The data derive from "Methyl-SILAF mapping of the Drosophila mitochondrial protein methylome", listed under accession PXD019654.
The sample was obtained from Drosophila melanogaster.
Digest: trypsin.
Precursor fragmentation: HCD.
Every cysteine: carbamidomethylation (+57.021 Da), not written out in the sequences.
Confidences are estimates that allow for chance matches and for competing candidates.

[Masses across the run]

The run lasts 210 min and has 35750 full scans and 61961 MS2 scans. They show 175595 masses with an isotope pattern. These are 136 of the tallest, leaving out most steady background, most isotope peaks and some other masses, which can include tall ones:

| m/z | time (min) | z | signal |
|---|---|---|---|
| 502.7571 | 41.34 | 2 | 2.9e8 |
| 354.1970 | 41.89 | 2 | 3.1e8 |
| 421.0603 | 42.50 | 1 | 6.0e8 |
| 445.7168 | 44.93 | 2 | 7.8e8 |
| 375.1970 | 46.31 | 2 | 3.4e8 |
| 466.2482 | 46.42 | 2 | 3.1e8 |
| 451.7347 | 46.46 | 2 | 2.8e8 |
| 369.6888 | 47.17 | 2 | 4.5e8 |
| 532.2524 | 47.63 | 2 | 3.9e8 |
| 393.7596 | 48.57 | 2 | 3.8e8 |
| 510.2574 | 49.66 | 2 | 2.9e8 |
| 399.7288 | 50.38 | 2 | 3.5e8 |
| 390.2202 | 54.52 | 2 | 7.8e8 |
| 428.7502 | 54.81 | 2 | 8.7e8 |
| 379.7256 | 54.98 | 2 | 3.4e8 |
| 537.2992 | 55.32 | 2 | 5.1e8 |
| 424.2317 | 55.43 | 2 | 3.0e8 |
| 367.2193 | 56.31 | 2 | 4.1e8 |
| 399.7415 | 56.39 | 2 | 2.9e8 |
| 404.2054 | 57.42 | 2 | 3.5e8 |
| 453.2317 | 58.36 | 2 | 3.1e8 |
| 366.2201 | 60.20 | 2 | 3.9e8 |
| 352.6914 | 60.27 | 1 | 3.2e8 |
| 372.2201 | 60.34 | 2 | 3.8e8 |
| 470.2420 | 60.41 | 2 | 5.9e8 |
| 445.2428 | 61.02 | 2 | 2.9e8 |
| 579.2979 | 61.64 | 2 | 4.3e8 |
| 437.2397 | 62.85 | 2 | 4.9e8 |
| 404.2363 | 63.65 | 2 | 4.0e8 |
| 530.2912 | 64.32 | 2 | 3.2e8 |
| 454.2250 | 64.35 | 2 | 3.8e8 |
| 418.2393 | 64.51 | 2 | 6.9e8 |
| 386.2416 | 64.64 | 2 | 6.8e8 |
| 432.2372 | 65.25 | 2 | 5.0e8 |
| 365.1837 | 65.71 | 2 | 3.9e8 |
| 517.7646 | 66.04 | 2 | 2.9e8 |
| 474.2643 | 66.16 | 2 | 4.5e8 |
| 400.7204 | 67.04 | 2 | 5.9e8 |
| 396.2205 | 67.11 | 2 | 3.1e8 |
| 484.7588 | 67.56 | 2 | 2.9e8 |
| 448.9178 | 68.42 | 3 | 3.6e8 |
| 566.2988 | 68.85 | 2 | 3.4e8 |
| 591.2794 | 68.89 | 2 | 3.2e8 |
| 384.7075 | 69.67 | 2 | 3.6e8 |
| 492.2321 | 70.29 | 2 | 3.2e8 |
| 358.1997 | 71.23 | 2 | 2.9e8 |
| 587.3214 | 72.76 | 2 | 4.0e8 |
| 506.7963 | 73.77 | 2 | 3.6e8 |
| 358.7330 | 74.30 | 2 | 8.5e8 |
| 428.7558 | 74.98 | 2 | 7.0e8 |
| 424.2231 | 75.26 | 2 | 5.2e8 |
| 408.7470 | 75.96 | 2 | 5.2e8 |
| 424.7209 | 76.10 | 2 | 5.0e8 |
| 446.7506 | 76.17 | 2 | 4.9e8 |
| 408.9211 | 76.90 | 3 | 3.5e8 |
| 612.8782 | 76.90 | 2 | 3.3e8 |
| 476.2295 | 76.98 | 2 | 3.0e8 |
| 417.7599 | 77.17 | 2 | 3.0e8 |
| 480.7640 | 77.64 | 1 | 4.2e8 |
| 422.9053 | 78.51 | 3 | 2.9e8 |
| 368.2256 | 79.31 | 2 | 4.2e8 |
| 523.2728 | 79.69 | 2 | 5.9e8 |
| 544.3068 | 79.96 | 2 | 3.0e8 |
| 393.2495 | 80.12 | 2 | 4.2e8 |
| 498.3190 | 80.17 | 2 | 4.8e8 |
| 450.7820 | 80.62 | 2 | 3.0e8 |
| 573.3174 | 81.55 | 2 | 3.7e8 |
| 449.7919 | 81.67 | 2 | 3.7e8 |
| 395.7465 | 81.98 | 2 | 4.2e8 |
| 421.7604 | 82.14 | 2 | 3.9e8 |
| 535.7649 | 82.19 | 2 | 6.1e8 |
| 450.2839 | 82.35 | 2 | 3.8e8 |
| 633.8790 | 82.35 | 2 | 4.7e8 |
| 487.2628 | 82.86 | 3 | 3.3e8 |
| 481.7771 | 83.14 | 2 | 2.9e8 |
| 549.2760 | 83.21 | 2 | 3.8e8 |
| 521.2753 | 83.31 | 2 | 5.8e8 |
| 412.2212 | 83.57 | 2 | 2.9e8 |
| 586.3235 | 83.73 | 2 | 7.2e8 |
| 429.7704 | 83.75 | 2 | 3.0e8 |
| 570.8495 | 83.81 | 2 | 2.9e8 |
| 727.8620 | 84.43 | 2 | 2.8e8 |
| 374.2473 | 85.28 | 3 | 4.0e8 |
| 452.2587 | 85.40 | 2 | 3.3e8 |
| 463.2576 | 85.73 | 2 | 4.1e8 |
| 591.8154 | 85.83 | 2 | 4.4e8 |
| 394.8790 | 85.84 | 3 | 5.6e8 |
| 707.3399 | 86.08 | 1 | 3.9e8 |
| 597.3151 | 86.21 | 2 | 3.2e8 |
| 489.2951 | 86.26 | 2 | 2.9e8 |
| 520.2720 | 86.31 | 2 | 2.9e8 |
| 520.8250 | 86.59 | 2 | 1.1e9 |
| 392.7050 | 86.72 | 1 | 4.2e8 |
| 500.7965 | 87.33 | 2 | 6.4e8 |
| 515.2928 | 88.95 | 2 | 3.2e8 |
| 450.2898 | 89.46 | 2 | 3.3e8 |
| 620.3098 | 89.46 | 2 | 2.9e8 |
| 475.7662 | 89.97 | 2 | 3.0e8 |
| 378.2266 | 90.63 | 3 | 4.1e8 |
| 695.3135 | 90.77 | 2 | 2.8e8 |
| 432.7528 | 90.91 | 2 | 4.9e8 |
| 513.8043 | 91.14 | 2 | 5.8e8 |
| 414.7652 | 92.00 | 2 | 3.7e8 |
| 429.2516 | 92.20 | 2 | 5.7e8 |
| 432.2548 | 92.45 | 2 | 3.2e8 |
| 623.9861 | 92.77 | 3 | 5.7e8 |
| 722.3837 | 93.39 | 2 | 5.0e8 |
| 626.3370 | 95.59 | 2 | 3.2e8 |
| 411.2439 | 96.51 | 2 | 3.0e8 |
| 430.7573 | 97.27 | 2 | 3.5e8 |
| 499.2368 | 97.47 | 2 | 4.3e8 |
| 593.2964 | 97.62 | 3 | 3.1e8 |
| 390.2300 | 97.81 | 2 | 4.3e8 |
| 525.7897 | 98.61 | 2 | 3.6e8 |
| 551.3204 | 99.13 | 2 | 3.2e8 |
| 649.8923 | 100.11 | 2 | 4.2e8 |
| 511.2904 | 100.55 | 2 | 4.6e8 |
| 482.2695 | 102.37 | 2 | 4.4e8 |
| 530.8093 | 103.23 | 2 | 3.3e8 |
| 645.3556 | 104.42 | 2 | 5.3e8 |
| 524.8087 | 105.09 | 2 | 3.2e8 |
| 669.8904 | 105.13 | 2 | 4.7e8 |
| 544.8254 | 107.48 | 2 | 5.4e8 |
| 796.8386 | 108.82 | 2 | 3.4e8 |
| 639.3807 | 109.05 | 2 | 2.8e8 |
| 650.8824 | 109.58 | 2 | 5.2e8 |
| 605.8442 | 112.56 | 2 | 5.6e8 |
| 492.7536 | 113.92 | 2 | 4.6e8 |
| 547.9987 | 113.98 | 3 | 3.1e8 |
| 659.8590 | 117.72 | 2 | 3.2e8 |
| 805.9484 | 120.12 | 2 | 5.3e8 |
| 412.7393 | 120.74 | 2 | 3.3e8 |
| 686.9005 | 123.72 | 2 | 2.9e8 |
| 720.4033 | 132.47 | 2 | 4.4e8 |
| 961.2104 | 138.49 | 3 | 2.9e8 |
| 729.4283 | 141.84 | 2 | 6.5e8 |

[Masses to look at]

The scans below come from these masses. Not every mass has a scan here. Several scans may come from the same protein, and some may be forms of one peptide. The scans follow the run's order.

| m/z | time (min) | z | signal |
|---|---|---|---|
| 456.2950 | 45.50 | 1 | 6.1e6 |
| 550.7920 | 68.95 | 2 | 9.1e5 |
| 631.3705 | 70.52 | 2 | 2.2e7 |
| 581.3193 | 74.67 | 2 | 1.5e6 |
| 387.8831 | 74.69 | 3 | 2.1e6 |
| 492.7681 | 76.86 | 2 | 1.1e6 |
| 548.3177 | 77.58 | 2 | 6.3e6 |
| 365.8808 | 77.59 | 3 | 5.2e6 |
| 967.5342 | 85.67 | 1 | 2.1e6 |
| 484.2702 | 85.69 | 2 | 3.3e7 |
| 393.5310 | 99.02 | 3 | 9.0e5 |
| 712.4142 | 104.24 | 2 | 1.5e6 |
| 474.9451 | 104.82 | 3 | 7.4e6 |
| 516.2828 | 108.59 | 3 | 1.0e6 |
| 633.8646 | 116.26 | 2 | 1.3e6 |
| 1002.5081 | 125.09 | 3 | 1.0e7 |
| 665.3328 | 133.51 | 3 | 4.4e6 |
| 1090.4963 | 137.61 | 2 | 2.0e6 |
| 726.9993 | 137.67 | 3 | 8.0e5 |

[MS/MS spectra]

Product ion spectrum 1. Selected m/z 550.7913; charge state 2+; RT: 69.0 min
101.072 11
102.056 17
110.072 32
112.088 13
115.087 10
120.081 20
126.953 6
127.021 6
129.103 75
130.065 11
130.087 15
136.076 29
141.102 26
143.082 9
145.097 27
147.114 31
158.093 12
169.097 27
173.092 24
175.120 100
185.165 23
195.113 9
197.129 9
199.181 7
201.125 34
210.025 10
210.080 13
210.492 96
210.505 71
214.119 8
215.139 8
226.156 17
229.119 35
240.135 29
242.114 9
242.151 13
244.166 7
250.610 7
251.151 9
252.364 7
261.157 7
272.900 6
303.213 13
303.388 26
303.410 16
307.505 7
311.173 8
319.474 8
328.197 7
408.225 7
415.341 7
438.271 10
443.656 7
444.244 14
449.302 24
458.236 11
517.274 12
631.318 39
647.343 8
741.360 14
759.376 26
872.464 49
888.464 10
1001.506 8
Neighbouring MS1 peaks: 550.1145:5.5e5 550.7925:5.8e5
Peak labels: [(175.120, "y1 +R"), (517.274, "y4 +LND"), (631.318, "y5 +N"), (759.376, "y6 +Q"), (872.464, "y7 +L"), (1001.506, "y8 +E"), (229.119, "b2 +VE"), (158.093, "y1-NH3"), (741.360, "y6-H2O"), (201.125, "a2"), (101.072, "Imm-Q"), (102.056, "Imm-E"), (112.088, "Imm-R-NH3")]
Call: VELQNLNDR
Chance of being right: 99%
Close rivals: n/a

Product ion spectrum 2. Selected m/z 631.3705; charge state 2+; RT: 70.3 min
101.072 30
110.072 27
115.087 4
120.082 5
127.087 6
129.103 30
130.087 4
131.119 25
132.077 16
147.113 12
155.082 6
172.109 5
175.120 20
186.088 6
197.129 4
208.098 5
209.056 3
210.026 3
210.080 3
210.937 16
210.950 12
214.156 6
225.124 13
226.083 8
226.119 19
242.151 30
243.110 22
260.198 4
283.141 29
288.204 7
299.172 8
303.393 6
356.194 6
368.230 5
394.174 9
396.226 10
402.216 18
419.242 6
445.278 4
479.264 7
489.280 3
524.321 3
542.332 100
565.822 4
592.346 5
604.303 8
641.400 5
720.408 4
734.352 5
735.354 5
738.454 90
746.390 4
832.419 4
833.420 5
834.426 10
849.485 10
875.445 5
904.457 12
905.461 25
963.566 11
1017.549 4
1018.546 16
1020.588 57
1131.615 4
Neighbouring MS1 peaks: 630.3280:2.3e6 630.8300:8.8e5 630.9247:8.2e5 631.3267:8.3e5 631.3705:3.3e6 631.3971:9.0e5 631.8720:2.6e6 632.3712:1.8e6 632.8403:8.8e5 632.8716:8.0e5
Peak labels: [(147.113, "y1 +K"), (260.198, "y2 +I"), (445.278, "y4 +GQ"), (542.332, "y5 +P"), (641.400, "y6 +V"), (738.454, "y7 +P"), (963.566, "y9 +PQ"), (1020.588, "y10 +G"), (242.151, "b2 +IQ"), (299.172, "b3 +G"), (396.226, "b4 +P"), (720.408, "b7 +QPV"), (129.103, "y1-H2O"), (130.087, "y1-NH3"), (849.485, "y8-NH3"), (1131.615, "y11-NH3"), (225.124, "b2-NH3"), (214.156, "a2"), (368.230, "a4"), (127.087, "int. GP-CO"), (155.082, "int. GP"), (186.088, "int. QG"), (197.129, "int. PV"), (226.119, "int. PQ"), (283.141, "int. QGP"), (479.264, "int. PVPGQ"), (592.346, "int. PVPGQI"), (101.072, "Imm-Q")]
Call: IQGPQPVPGQIK
Chance of being right: 99%
Close rivals: n/a
Probable co-eluting peptide: NQIAVEDNSLR (2+, m/z 629.83): y1 175.120, b2 243.110, y2 288.204, b3 356.194, y4 489.280, y5 604.303, y7 832.419

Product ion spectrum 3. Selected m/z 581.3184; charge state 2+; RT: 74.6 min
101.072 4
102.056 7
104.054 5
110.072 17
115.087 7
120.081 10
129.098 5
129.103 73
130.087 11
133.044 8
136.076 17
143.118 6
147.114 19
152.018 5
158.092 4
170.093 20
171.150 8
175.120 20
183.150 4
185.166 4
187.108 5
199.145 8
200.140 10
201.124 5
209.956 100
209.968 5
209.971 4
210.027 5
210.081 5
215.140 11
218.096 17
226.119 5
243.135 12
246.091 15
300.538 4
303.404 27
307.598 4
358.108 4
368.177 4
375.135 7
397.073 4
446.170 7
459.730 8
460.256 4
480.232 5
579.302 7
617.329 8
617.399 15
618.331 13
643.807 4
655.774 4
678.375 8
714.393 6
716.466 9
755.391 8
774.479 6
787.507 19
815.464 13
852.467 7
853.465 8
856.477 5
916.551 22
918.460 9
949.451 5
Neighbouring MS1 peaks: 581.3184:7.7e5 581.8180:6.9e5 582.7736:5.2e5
Peak labels: [(147.114, "y1 +K"), (617.399, "y6"), (716.466, "y7 +V"), (787.507, "y8 +A"), (916.551, "y9 +E"), (246.091, "b2 +NM"), (375.135, "b3 +E"), (446.170, "b4 +A"), (129.103, "y1-H2O"), (130.087, "y1-NH3"), (358.108, "b3-NH3"), (218.096, "a2"), (102.056, "Imm-E"), (104.054, "Imm-M")]
Call: NMEAVAASLKK
Chance of being right: 90%
Close rivals: n/a

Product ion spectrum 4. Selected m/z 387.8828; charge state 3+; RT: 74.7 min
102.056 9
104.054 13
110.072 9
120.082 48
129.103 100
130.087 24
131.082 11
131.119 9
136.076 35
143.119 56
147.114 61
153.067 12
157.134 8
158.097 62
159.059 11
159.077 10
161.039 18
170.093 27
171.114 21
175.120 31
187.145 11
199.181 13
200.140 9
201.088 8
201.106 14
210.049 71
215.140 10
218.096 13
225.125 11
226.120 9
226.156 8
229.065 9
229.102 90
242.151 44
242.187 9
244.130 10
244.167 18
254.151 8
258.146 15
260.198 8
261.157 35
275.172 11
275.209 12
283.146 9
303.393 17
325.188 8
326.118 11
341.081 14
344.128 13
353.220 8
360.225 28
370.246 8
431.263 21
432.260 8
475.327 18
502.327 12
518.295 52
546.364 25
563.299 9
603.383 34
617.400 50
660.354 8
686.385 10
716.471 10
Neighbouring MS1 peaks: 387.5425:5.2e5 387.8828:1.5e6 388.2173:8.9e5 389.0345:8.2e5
The same neutral mass as scan 3, at another charge and at about the same time. Shared peaks include that scan's y1, y6 and y7.
Peak labels: [(147.114, "y1 +K"), (275.209, "y2 +K"), (475.327, "y4 +SL"), (546.364, "y5 +A"), (617.400, "y6 +A"), (716.471, "y7 +V"), (129.103, "y1-H2O"), (130.087, "y1-NH3"), (229.065, "b2-NH3"), (218.096, "a2"), (102.056, "Imm-E"), (104.054, "Imm-M")]
Call: NMEAVAASLKK
Chance of being right: 99%
Close rivals: n/a

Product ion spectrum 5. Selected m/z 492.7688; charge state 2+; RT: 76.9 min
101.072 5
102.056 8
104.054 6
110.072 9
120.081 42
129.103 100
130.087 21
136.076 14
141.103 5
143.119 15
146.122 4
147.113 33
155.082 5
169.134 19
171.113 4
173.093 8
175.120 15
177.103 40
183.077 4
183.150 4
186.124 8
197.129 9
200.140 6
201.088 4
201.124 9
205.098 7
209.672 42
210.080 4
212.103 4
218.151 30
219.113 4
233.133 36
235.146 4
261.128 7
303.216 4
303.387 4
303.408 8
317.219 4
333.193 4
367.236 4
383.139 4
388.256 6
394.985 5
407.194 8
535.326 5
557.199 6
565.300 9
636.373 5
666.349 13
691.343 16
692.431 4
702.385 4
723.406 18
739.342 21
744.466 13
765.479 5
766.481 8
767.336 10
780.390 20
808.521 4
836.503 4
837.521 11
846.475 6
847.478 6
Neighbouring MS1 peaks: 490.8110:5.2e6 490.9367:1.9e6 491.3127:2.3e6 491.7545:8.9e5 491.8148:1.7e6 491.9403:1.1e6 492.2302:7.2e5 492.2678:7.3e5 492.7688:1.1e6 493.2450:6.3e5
Peak labels: [(147.113, "y1 +K"), (218.151, "y2 +A"), (317.219, "y3 +V"), (388.256, "y4 +A"), (535.326, "y5 +F"), (636.373, "y6 +T"), (723.406, "y7 +S"), (261.128, "b2 +M(ox)L"), (129.103, "y1-H2O"), (130.087, "y1-NH3"), (200.140, "y2-H2O"), (201.124, "y2-NH3"), (197.129, "b2-CH4SO"), (702.385, "b7-CH4SO"), (233.133, "a2"), (407.194, "int. STFA"), (104.054, "Imm-M"), (120.081, "Imm-F")]
Call: M(ox)LSTFAVAK via the M+1 peak
Chance of being right: 99%
Close rivals: n/a

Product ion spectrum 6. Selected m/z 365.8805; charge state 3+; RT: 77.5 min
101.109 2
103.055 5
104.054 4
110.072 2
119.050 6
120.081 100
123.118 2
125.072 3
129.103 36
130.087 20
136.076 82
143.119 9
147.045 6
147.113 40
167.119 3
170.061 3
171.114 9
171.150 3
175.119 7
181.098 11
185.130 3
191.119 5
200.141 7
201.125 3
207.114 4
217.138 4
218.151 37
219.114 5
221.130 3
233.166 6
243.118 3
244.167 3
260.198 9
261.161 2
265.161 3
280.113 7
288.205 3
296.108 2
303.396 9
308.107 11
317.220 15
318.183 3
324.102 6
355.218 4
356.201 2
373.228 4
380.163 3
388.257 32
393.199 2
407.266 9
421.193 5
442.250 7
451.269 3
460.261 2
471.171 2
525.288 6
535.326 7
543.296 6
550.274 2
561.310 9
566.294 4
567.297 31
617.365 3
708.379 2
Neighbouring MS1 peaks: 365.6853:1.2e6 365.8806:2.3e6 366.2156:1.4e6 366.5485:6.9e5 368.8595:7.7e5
Peak labels: [(147.113, "y1 +K"), (218.151, "y2 +A"), (317.220, "y3 +V"), (388.257, "y4 +A"), (535.326, "y5 +F"), (373.228, "b3 +KML"), (460.261, "b4 +S"), (561.310, "b5 +T"), (708.379, "b6 +F"), (129.103, "y1-H2O"), (130.087, "y1-NH3"), (200.141, "y2-H2O"), (201.125, "y2-NH3"), (243.118, "b2-NH3"), (355.218, "b3-H2O"), (356.201, "b3-NH3"), (442.250, "b4-H2O"), (543.296, "b5-H2O"), (101.109, "a1"), (143.119, "int. AV-CO"), (171.114, "int. AV"), (191.119, "int. FA-CO"), (219.114, "int. FA"), (318.183, "int. FAV"), (104.054, "Imm-M"), (120.081, "Imm-F")]
Call: KMLSTFAVAK
Chance of being right: 99%
Close rivals: n/a

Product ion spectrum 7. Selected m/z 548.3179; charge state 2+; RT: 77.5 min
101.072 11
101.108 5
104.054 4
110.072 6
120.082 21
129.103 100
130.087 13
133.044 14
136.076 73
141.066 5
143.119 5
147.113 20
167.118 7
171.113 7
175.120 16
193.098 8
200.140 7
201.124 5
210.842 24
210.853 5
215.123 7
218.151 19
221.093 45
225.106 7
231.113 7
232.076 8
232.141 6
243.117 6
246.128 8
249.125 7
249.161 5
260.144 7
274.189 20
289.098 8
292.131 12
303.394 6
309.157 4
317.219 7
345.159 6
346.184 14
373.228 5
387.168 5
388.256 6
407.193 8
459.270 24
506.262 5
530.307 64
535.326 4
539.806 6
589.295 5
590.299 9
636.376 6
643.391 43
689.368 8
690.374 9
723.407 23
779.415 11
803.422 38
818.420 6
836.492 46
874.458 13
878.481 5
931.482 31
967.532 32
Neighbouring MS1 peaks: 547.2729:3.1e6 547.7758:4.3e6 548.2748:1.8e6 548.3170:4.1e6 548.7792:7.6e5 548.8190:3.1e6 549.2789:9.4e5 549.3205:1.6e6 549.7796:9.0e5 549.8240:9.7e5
Same neutral mass as scan 6, in a different charge state and at about the same time. The peaks in common include scan 6's b3, y1, y2, y3, y4 and y5.
Peak labels: [(147.113, "y1 +K"), (218.151, "y2 +A"), (317.219, "y3 +V"), (388.256, "y4 +A"), (535.326, "y5 +F"), (636.376, "y6 +T"), (723.407, "y7 +S"), (836.492, "y8 +L"), (967.532, "y9 +M"), (260.144, "b2 +KM"), (373.228, "b3 +L"), (779.415, "b7"), (878.481, "b8 +V"), (129.103, "y1-H2O"), (130.087, "y1-NH3"), (200.140, "y2-H2O"), (201.124, "y2-NH3"), (243.117, "b2-NH3"), (690.374, "b6-H2O"), (101.108, "a1"), (539.806, "parent-NH3^2"), (407.193, "int. STFA"), (104.054, "Imm-M"), (120.082, "Imm-F")]
Call: KMLSTFAVAK
Chance of being right: 99%
Close rivals: n/a
Probable co-eluting peptide: YGACLALNGR (2+, m/z 547.78): y1 175.120, b2 221.093, y2 232.141, b3 292.131, y3 346.184, y4 459.270, y5 530.307, y6 643.391, y7 803.422, y8 874.458, y9 931.482

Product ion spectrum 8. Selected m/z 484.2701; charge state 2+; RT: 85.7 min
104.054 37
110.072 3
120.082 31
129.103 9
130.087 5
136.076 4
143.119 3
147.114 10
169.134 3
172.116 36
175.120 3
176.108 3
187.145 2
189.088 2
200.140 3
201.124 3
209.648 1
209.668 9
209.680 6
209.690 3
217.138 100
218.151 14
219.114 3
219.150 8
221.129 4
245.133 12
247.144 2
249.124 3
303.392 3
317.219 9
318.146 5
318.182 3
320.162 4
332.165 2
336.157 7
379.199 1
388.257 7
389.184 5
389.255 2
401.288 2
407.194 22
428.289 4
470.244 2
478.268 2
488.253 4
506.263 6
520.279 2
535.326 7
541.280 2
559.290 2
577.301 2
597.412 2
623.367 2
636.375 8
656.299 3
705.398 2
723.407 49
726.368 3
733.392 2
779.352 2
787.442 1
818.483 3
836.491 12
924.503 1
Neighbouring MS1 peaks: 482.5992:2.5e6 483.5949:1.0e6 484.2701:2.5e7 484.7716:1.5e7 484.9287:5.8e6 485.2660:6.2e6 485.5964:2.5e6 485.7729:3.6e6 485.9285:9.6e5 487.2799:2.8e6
Relative to scan 6, this peptide measures about 128.09 Da lighter. Shared peaks include scan 6's y1, y2, y3, y4 and y5. Shifted by that mass: that scan's b3 to 245.133 (b2 here), b4 to 332.165 (b3 here).
Peak labels: [(147.114, "y1 +K"), (218.151, "y2 +A"), (317.219, "y3 +V"), (388.257, "y4 +A"), (535.326, "y5 +F"), (636.375, "y6 +T"), (723.407, "y7 +S"), (836.491, "y8 +L"), (245.133, "b2 +ML"), (332.165, "b3 +S"), (129.103, "y1-H2O"), (130.087, "y1-NH3"), (200.140, "y2-H2O"), (201.124, "y2-NH3"), (705.398, "y7-H2O"), (818.483, "y8-H2O"), (217.138, "a2"), (189.088, "int. ST"), (219.114, "int. FA"), (221.129, "int. TF-CO"), (249.124, "int. TF"), (318.146, "int. STF-H2O"), (320.162, "int. TFA"), (336.157, "int. STF"), (407.194, "int. STFA"), (104.054, "Imm-M"), (120.082, "Imm-F")]
Call: MLSTFAVAK
Chance of being right: 99%
Close rivals: n/a
Probable co-eluting peptide: FVAPNHEMVPLAK (3+, m/z 484.93): b2 247.144, b3 318.182, y4 428.289, y7 787.442, y8 924.503

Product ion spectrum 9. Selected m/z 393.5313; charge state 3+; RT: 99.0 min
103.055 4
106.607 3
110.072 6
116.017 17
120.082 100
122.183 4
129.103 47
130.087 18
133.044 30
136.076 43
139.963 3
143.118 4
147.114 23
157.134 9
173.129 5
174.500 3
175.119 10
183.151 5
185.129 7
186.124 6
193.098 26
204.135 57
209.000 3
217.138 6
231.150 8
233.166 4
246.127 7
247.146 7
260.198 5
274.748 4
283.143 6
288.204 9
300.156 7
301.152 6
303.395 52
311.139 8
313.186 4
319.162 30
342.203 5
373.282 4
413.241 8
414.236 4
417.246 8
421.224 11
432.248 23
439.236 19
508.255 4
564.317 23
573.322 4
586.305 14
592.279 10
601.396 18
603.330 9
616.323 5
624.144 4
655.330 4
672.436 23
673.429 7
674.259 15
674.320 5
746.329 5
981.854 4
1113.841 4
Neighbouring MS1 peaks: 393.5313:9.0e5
Peak labels: [(147.114, "y1 +K"), (204.135, "y2 +G"), (319.162, "y3 +D"), (432.248, "y4 +L"), (592.279, "y5 +C"), (439.236, "b3 +KFY"), (586.305, "b4 +F"), (746.329, "b5 +C"), (129.103, "y1-H2O"), (130.087, "y1-NH3"), (186.124, "y2-H2O"), (301.152, "y3-H2O"), (414.236, "y4-H2O"), (421.224, "b3-H2O"), (283.143, "int. FY-CO"), (311.139, "int. FY"), (120.082, "Imm-F"), (133.044, "Imm-C(cam)"), (136.076, "Imm-Y")]
Call: KFYFCLDGK via the M+1 peak
Chance of being right: 99%
Close rivals: n/a

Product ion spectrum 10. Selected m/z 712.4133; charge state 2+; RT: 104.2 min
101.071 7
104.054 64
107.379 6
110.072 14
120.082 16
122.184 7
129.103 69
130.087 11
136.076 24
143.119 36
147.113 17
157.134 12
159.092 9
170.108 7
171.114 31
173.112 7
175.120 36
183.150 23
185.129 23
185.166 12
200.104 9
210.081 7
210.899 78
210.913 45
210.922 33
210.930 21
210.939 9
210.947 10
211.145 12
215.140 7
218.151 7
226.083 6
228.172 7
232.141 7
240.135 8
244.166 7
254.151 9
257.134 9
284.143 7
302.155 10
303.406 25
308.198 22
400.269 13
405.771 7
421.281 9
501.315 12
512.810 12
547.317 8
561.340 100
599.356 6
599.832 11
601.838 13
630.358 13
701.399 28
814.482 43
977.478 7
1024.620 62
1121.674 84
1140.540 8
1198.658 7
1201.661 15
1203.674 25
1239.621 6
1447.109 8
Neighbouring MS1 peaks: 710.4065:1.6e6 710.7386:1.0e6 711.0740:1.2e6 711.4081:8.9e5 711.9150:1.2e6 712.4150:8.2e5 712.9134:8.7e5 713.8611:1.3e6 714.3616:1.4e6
Peak labels: [(175.120, "y1 +R"), (400.269, "y3 +PK"), (501.315, "y4 +T"), (630.358, "y5 +E"), (701.399, "y6 +A"), (814.482, "y7 +L"), (1024.620, "y9 +PI"), (512.810, "y9^2"), (1121.674, "y10 +P"), (561.340, "y10^2"), (171.114, "b2 +GI"), (302.155, "b3 +M"), (284.143, "b3-H2O"), (143.119, "a2"), (157.134, "int. LA-CO"), (183.150, "int. PI-CO"), (185.129, "int. LA"), (211.145, "int. PI"), (308.198, "int. PPI"), (421.281, "int. PPIL"), (104.054, "Imm-M")]
Call: GIMPPILAETPKR via the M+1 peak
Chance of being right: 99%
Close rivals: n/a

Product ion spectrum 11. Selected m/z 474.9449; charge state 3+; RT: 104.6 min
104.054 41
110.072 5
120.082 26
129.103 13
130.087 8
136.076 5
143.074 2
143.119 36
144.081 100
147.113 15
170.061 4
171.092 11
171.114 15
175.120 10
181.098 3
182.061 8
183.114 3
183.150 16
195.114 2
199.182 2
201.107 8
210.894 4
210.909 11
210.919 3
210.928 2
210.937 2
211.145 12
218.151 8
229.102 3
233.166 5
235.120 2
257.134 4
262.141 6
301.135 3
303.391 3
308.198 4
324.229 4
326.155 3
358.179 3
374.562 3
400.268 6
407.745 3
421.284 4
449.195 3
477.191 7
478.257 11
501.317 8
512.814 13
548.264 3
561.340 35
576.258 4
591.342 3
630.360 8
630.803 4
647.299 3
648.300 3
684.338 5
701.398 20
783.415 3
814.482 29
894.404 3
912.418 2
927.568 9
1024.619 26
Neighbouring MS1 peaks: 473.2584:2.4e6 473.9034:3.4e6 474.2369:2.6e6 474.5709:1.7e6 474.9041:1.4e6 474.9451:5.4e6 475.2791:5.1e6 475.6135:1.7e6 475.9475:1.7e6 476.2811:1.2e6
Peak labels: [(175.120, "y1 +R"), (400.268, "y3 +PK"), (501.317, "y4 +T"), (630.360, "y5 +E"), (701.398, "y6 +A"), (814.482, "y7 +L"), (407.745, "y7^2"), (927.568, "y8 +I"), (1024.619, "y9 +P"), (512.814, "y9^2"), (561.340, "y10^2 +P"), (374.562, "y10^3"), (171.114, "b2 +GI"), (143.119, "a2"), (183.150, "int. PI-CO"), (195.114, "int. PP"), (201.107, "int. MP-CO"), (211.145, "int. PI"), (229.102, "int. MP"), (308.198, "int. PPI"), (324.229, "int. PIL"), (326.155, "int. MPP"), (421.284, "int. PPIL"), (104.054, "Imm-M")]
Call: GIMPPILAETPKR
Chance of being right: 99%
Close rivals: n/a

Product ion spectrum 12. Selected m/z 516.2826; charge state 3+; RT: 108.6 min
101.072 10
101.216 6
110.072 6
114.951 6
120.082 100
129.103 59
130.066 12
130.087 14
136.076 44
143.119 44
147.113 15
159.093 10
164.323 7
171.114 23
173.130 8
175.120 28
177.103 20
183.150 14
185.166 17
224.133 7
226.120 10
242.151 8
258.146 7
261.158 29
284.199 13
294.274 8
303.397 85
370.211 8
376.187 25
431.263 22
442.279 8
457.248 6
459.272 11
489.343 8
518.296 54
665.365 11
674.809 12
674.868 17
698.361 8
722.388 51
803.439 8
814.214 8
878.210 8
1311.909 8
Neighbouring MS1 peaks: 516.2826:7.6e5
Peak labels: [(147.113, "y1 +K"), (261.158, "y2 +N"), (431.263, "y4 +GL"), (518.296, "y5 +S"), (665.365, "y6 +F"), (722.388, "y7 +G"), (171.114, "b2 +GI"), (284.199, "b3 +I"), (129.103, "y1-H2O"), (130.087, "y1-NH3"), (143.119, "a2"), (242.151, "int. IQ"), (258.146, "int. SGL"), (370.211, "int. IQQ"), (101.072, "Imm-Q"), (120.082, "Imm-F")]
Call: GIIQQDGLGFSGLNK
Chance of being right: 99%
Close rivals: n/a

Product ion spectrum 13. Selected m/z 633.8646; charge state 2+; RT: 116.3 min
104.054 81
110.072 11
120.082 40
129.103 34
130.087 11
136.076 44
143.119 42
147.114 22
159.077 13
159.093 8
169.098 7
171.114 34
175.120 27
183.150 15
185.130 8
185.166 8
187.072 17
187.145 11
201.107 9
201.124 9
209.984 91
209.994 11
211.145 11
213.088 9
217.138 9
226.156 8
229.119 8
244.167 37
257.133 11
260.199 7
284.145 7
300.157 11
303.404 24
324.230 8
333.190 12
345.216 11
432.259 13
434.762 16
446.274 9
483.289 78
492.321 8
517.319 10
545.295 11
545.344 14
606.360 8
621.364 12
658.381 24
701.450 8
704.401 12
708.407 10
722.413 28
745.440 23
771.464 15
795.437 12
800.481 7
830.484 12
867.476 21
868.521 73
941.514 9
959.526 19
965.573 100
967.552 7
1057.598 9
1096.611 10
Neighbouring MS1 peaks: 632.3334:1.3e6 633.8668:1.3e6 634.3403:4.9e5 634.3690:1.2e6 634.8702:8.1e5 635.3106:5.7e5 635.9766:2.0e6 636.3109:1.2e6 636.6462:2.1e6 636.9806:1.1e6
Against scan 11, this peptide measures about 156.10 Da lighter. The peaks in common include scan 11's b2. Moved by the same mass: scan 11's y3 to 244.167 (y2 here), y4 to 345.216 (y3 here), y6 to 545.295 (y5 here), y7 to 658.381 (y6 here), y8 to 771.464 (y7 here).
Peak labels: [(147.114, "y1 +K"), (244.167, "y2 +P"), (345.216, "y3 +T"), (545.295, "y5 +AE"), (658.381, "y6 +L"), (771.464, "y7 +I"), (868.521, "y8 +P"), (434.762, "y8^2"), (965.573, "y9 +P"), (483.289, "y9^2"), (1096.611, "y10 +M"), (171.114, "b2 +GI"), (129.103, "y1-H2O"), (130.087, "y1-NH3"), (226.156, "y2-H2O"), (284.145, "b3-H2O"), (143.119, "a2"), (183.150, "int. PI-CO"), (185.130, "int. LA"), (211.145, "int. PI"), (324.230, "int. PIL"), (492.321, "int. PPILA"), (621.364, "int. PPILAE"), (104.054, "Imm-M")]
Call: GIMPPILAETPK
Chance of being right: 99%
Close rivals: n/a

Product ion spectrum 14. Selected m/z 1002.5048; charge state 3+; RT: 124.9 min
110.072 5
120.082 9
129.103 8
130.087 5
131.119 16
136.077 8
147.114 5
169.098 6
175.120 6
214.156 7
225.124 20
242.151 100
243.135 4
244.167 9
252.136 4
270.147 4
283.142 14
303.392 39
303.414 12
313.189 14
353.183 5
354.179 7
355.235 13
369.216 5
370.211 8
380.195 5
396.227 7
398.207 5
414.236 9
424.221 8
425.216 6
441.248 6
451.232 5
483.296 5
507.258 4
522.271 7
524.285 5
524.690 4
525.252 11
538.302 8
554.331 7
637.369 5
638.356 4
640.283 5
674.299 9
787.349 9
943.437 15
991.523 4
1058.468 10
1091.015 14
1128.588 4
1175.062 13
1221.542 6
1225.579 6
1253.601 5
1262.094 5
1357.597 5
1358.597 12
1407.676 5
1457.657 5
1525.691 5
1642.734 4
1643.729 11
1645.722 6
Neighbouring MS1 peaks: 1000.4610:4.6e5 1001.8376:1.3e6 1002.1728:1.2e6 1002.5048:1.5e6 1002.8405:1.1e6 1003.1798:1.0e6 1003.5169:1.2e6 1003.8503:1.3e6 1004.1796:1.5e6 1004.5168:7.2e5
Peak labels: [(147.114, "y1 +K"), (525.252, "y4 +CFA"), (640.283, "y5 +D"), (787.349, "y6 +F"), (943.437, "y8 +GV"), (1058.468, "y9 +N(deam)"), (1221.542, "y10 +Y"), (1358.597, "y11 +H"), (1457.657, "y12 +V"), (1643.729, "y14 +GE"), (1091.015, "y20^2"), (1175.062, "y22^2 +PA"), (1225.579, "y23^2 +T"), (242.151, "b2 +IQ"), (355.235, "b3 +I"), (483.296, "b4 +Q"), (554.331, "b5 +A"), (129.103, "y1-H2O"), (130.087, "y1-NH3"), (225.124, "b2-NH3"), (637.369, "b6-H2O"), (638.356, "b6-NH3"), (214.156, "a2"), (169.098, "int. PA"), (252.136, "int. ATP-H2O"), (270.147, "int. ATP"), (283.142, "int. APN"), (313.189, "int. IQA"), (354.179, "int. APNA"), (370.211, "int. QIQ"), (380.195, "int. PAPN"), (398.207, "int. QATP"), (414.236, "int. IQAT"), (425.216, "int. PNAAA"), (441.248, "int. QIQA"), (451.232, "int. PAPNA"), (522.271, "int. PAPNAA"), (538.302, "int. PNAAAL"), (110.072, "Imm-H"), (120.082, "Imm-F"), (136.077, "Imm-Y")]
Call: IQIQATPAPNAAALGEVHYN(deam)GVFDCFAK via the M+2 peak
Chance of being right: 90%
Close rivals: n/a

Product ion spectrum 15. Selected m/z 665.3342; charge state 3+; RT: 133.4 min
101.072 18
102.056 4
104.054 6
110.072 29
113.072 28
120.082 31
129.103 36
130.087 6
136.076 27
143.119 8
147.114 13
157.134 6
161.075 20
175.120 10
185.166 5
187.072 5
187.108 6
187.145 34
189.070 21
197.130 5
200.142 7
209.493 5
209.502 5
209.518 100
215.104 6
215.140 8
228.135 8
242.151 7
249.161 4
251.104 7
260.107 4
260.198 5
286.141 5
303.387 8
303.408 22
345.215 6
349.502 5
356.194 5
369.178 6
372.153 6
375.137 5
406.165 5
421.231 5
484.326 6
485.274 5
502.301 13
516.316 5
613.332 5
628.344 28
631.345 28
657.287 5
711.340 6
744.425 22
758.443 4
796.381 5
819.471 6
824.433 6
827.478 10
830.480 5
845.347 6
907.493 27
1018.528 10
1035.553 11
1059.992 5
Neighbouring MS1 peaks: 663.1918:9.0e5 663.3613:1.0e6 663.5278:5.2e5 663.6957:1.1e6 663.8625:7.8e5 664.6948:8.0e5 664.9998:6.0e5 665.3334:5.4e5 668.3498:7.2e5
Peak labels: nothing assigned
Call: none found

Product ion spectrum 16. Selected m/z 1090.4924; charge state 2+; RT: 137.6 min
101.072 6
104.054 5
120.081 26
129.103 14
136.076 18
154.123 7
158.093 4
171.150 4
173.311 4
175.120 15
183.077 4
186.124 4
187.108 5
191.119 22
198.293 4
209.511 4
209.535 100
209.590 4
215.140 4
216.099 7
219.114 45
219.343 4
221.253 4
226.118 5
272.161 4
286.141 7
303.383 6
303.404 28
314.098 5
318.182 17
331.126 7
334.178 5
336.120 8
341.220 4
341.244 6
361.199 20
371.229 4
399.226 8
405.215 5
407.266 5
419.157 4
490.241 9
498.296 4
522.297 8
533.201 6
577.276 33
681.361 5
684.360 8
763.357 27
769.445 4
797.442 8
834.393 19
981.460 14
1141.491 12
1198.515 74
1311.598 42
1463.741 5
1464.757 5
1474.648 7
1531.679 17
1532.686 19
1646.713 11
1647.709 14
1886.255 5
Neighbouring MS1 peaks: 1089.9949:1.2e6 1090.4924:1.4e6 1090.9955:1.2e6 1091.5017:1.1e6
Peak labels: [(175.120, "y1 +R"), (361.199, "y2 +W"), (490.241, "y3 +E"), (577.276, "y4 +S"), (763.357, "y5 +W"), (834.393, "y6 +A"), (1141.491, "y8 +CF"), (1311.598, "y10 +LG"), (1474.648, "y11 +Y"), (1531.679, "y12 +G"), (1646.713, "y13 +D"), (219.114, "b2 +AF"), (318.182, "b3 +V"), (405.215, "b4 +S"), (1198.515, "b11"), (158.093, "y1-NH3"), (191.119, "a2"), (187.108, "int. VS"), (216.099, "int. SQ"), (331.126, "int. SQD"), (334.178, "int. FVS"), (336.120, "int. DGY"), (101.072, "Imm-Q"), (120.081, "Imm-F"), (136.076, "Imm-Y"), (1532.686, "y12 M+1"), (1647.709, "y13 M+1")]
Call: AFVSQDGYLGCFAWSEWR via the M+1 peak
Chance of being right: 95%
Close rivals: n/a

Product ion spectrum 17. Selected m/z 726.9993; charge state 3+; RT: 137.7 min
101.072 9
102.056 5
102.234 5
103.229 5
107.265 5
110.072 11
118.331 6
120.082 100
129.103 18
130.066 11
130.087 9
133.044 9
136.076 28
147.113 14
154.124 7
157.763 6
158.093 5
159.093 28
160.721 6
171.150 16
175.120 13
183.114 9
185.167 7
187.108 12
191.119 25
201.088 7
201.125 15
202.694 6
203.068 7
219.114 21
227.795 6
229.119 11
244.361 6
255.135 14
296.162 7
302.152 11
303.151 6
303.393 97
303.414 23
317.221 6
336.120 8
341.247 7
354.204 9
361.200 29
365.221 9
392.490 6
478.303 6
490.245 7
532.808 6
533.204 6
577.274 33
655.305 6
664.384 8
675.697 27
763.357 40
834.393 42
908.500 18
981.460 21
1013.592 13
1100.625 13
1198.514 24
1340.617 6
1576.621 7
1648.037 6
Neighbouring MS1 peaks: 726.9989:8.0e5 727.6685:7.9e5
Peak labels: [(175.120, "y1 +R"), (361.200, "y2 +W"), (490.245, "y3 +E"), (577.274, "y4 +S"), (763.357, "y5 +W"), (834.393, "y6 +A"), (219.114, "b2 +AF"), (1198.514, "b11"), (158.093, "y1-NH3"), (191.119, "a2"), (187.108, "int. VS"), (336.120, "int. DGY"), (101.072, "Imm-Q"), (102.056, "Imm-E"), (120.082, "Imm-F"), (133.044, "Imm-C(cam)"), (136.076, "Imm-Y"), (159.093, "Imm-W")]
Call: AFVSQDGYLGCFAWSEWR
Chance of being right: 99%
Close rivals: n/a

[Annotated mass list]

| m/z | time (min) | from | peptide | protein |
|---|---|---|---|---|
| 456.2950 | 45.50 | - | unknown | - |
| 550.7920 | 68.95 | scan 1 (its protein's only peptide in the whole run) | VELQNLNDR | Lam (rests on one peptide) |
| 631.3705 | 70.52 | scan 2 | IQGPQPVPGQIK | Mitochondrial 2-oxodicarboxylate carrier (Q9V3T2) |
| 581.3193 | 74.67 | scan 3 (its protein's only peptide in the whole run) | NMEAVAASLKK | IP03290p1 (K7SMK4) (rests on one peptide) |
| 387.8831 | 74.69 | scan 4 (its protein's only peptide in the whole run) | NMEAVAASLKK | IP03290p1 (K7SMK4) (rests on one peptide) |
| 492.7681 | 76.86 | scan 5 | M(ox)LSTFAVAK via the M+1 peak | Mitochondrial 2-oxodicarboxylate carrier (Q9V3T2) |
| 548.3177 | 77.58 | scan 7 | KMLSTFAVAK | Mitochondrial 2-oxodicarboxylate carrier (Q9V3T2) |
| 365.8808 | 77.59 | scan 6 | KMLSTFAVAK | Mitochondrial 2-oxodicarboxylate carrier (Q9V3T2) |
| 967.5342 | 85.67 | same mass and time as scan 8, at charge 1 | MLSTFAVAK | Mitochondrial 2-oxodicarboxylate carrier (Q9V3T2) |
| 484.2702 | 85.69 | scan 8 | MLSTFAVAK | Mitochondrial 2-oxodicarboxylate carrier (Q9V3T2) |
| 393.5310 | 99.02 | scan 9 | KFYFCLDGK via the M+1 peak | Uncharacterized protein, isoform A (Q9VBC0) |
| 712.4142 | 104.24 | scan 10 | GIMPPILAETPKR via the M+1 peak | Mitochondrial 2-oxodicarboxylate carrier (Q9V3T2) |
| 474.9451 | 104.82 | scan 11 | GIMPPILAETPKR | Mitochondrial 2-oxodicarboxylate carrier (Q9V3T2) |
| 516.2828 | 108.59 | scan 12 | GIIQQDGLGFSGLNK | Mitochondrial 2-oxodicarboxylate carrier (Q9V3T2) |
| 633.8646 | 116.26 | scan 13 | GIMPPILAETPK | Mitochondrial 2-oxodicarboxylate carrier (Q9V3T2) |
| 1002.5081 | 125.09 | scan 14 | IQIQATPAPNAAALGEVHYN(deam)GVFDCFAK via the M+2 peak | Mitochondrial 2-oxodicarboxylate carrier (Q9V3T2) |
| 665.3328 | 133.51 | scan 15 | unknown | - |
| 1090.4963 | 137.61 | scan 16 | AFVSQDGYLGCFAWSEWR via the M+1 peak | Uncharacterized protein, isoform A (Q9VBC0) |
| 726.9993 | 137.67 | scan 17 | AFVSQDGYLGCFAWSEWR | Uncharacterized protein, isoform A (Q9VBC0) |

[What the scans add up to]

- Scans 2, 5, 6, 7, 8, 10, 11, 12, 13 and 14: 7 peptides of Mitochondrial 2-oxodicarboxylate carrier (Dmel\CG5254, Q9V3T2). These scans cover residues 42-69, 82-94, 152-176 and 241-252 of its 306 residues.
- Scans 9, 16 and 17: 2 peptides of Uncharacterized protein, isoform A (Dmel\CG6403, Q9VBC0). These scans cover residues 44-52 and 128-145 of its 153 residues.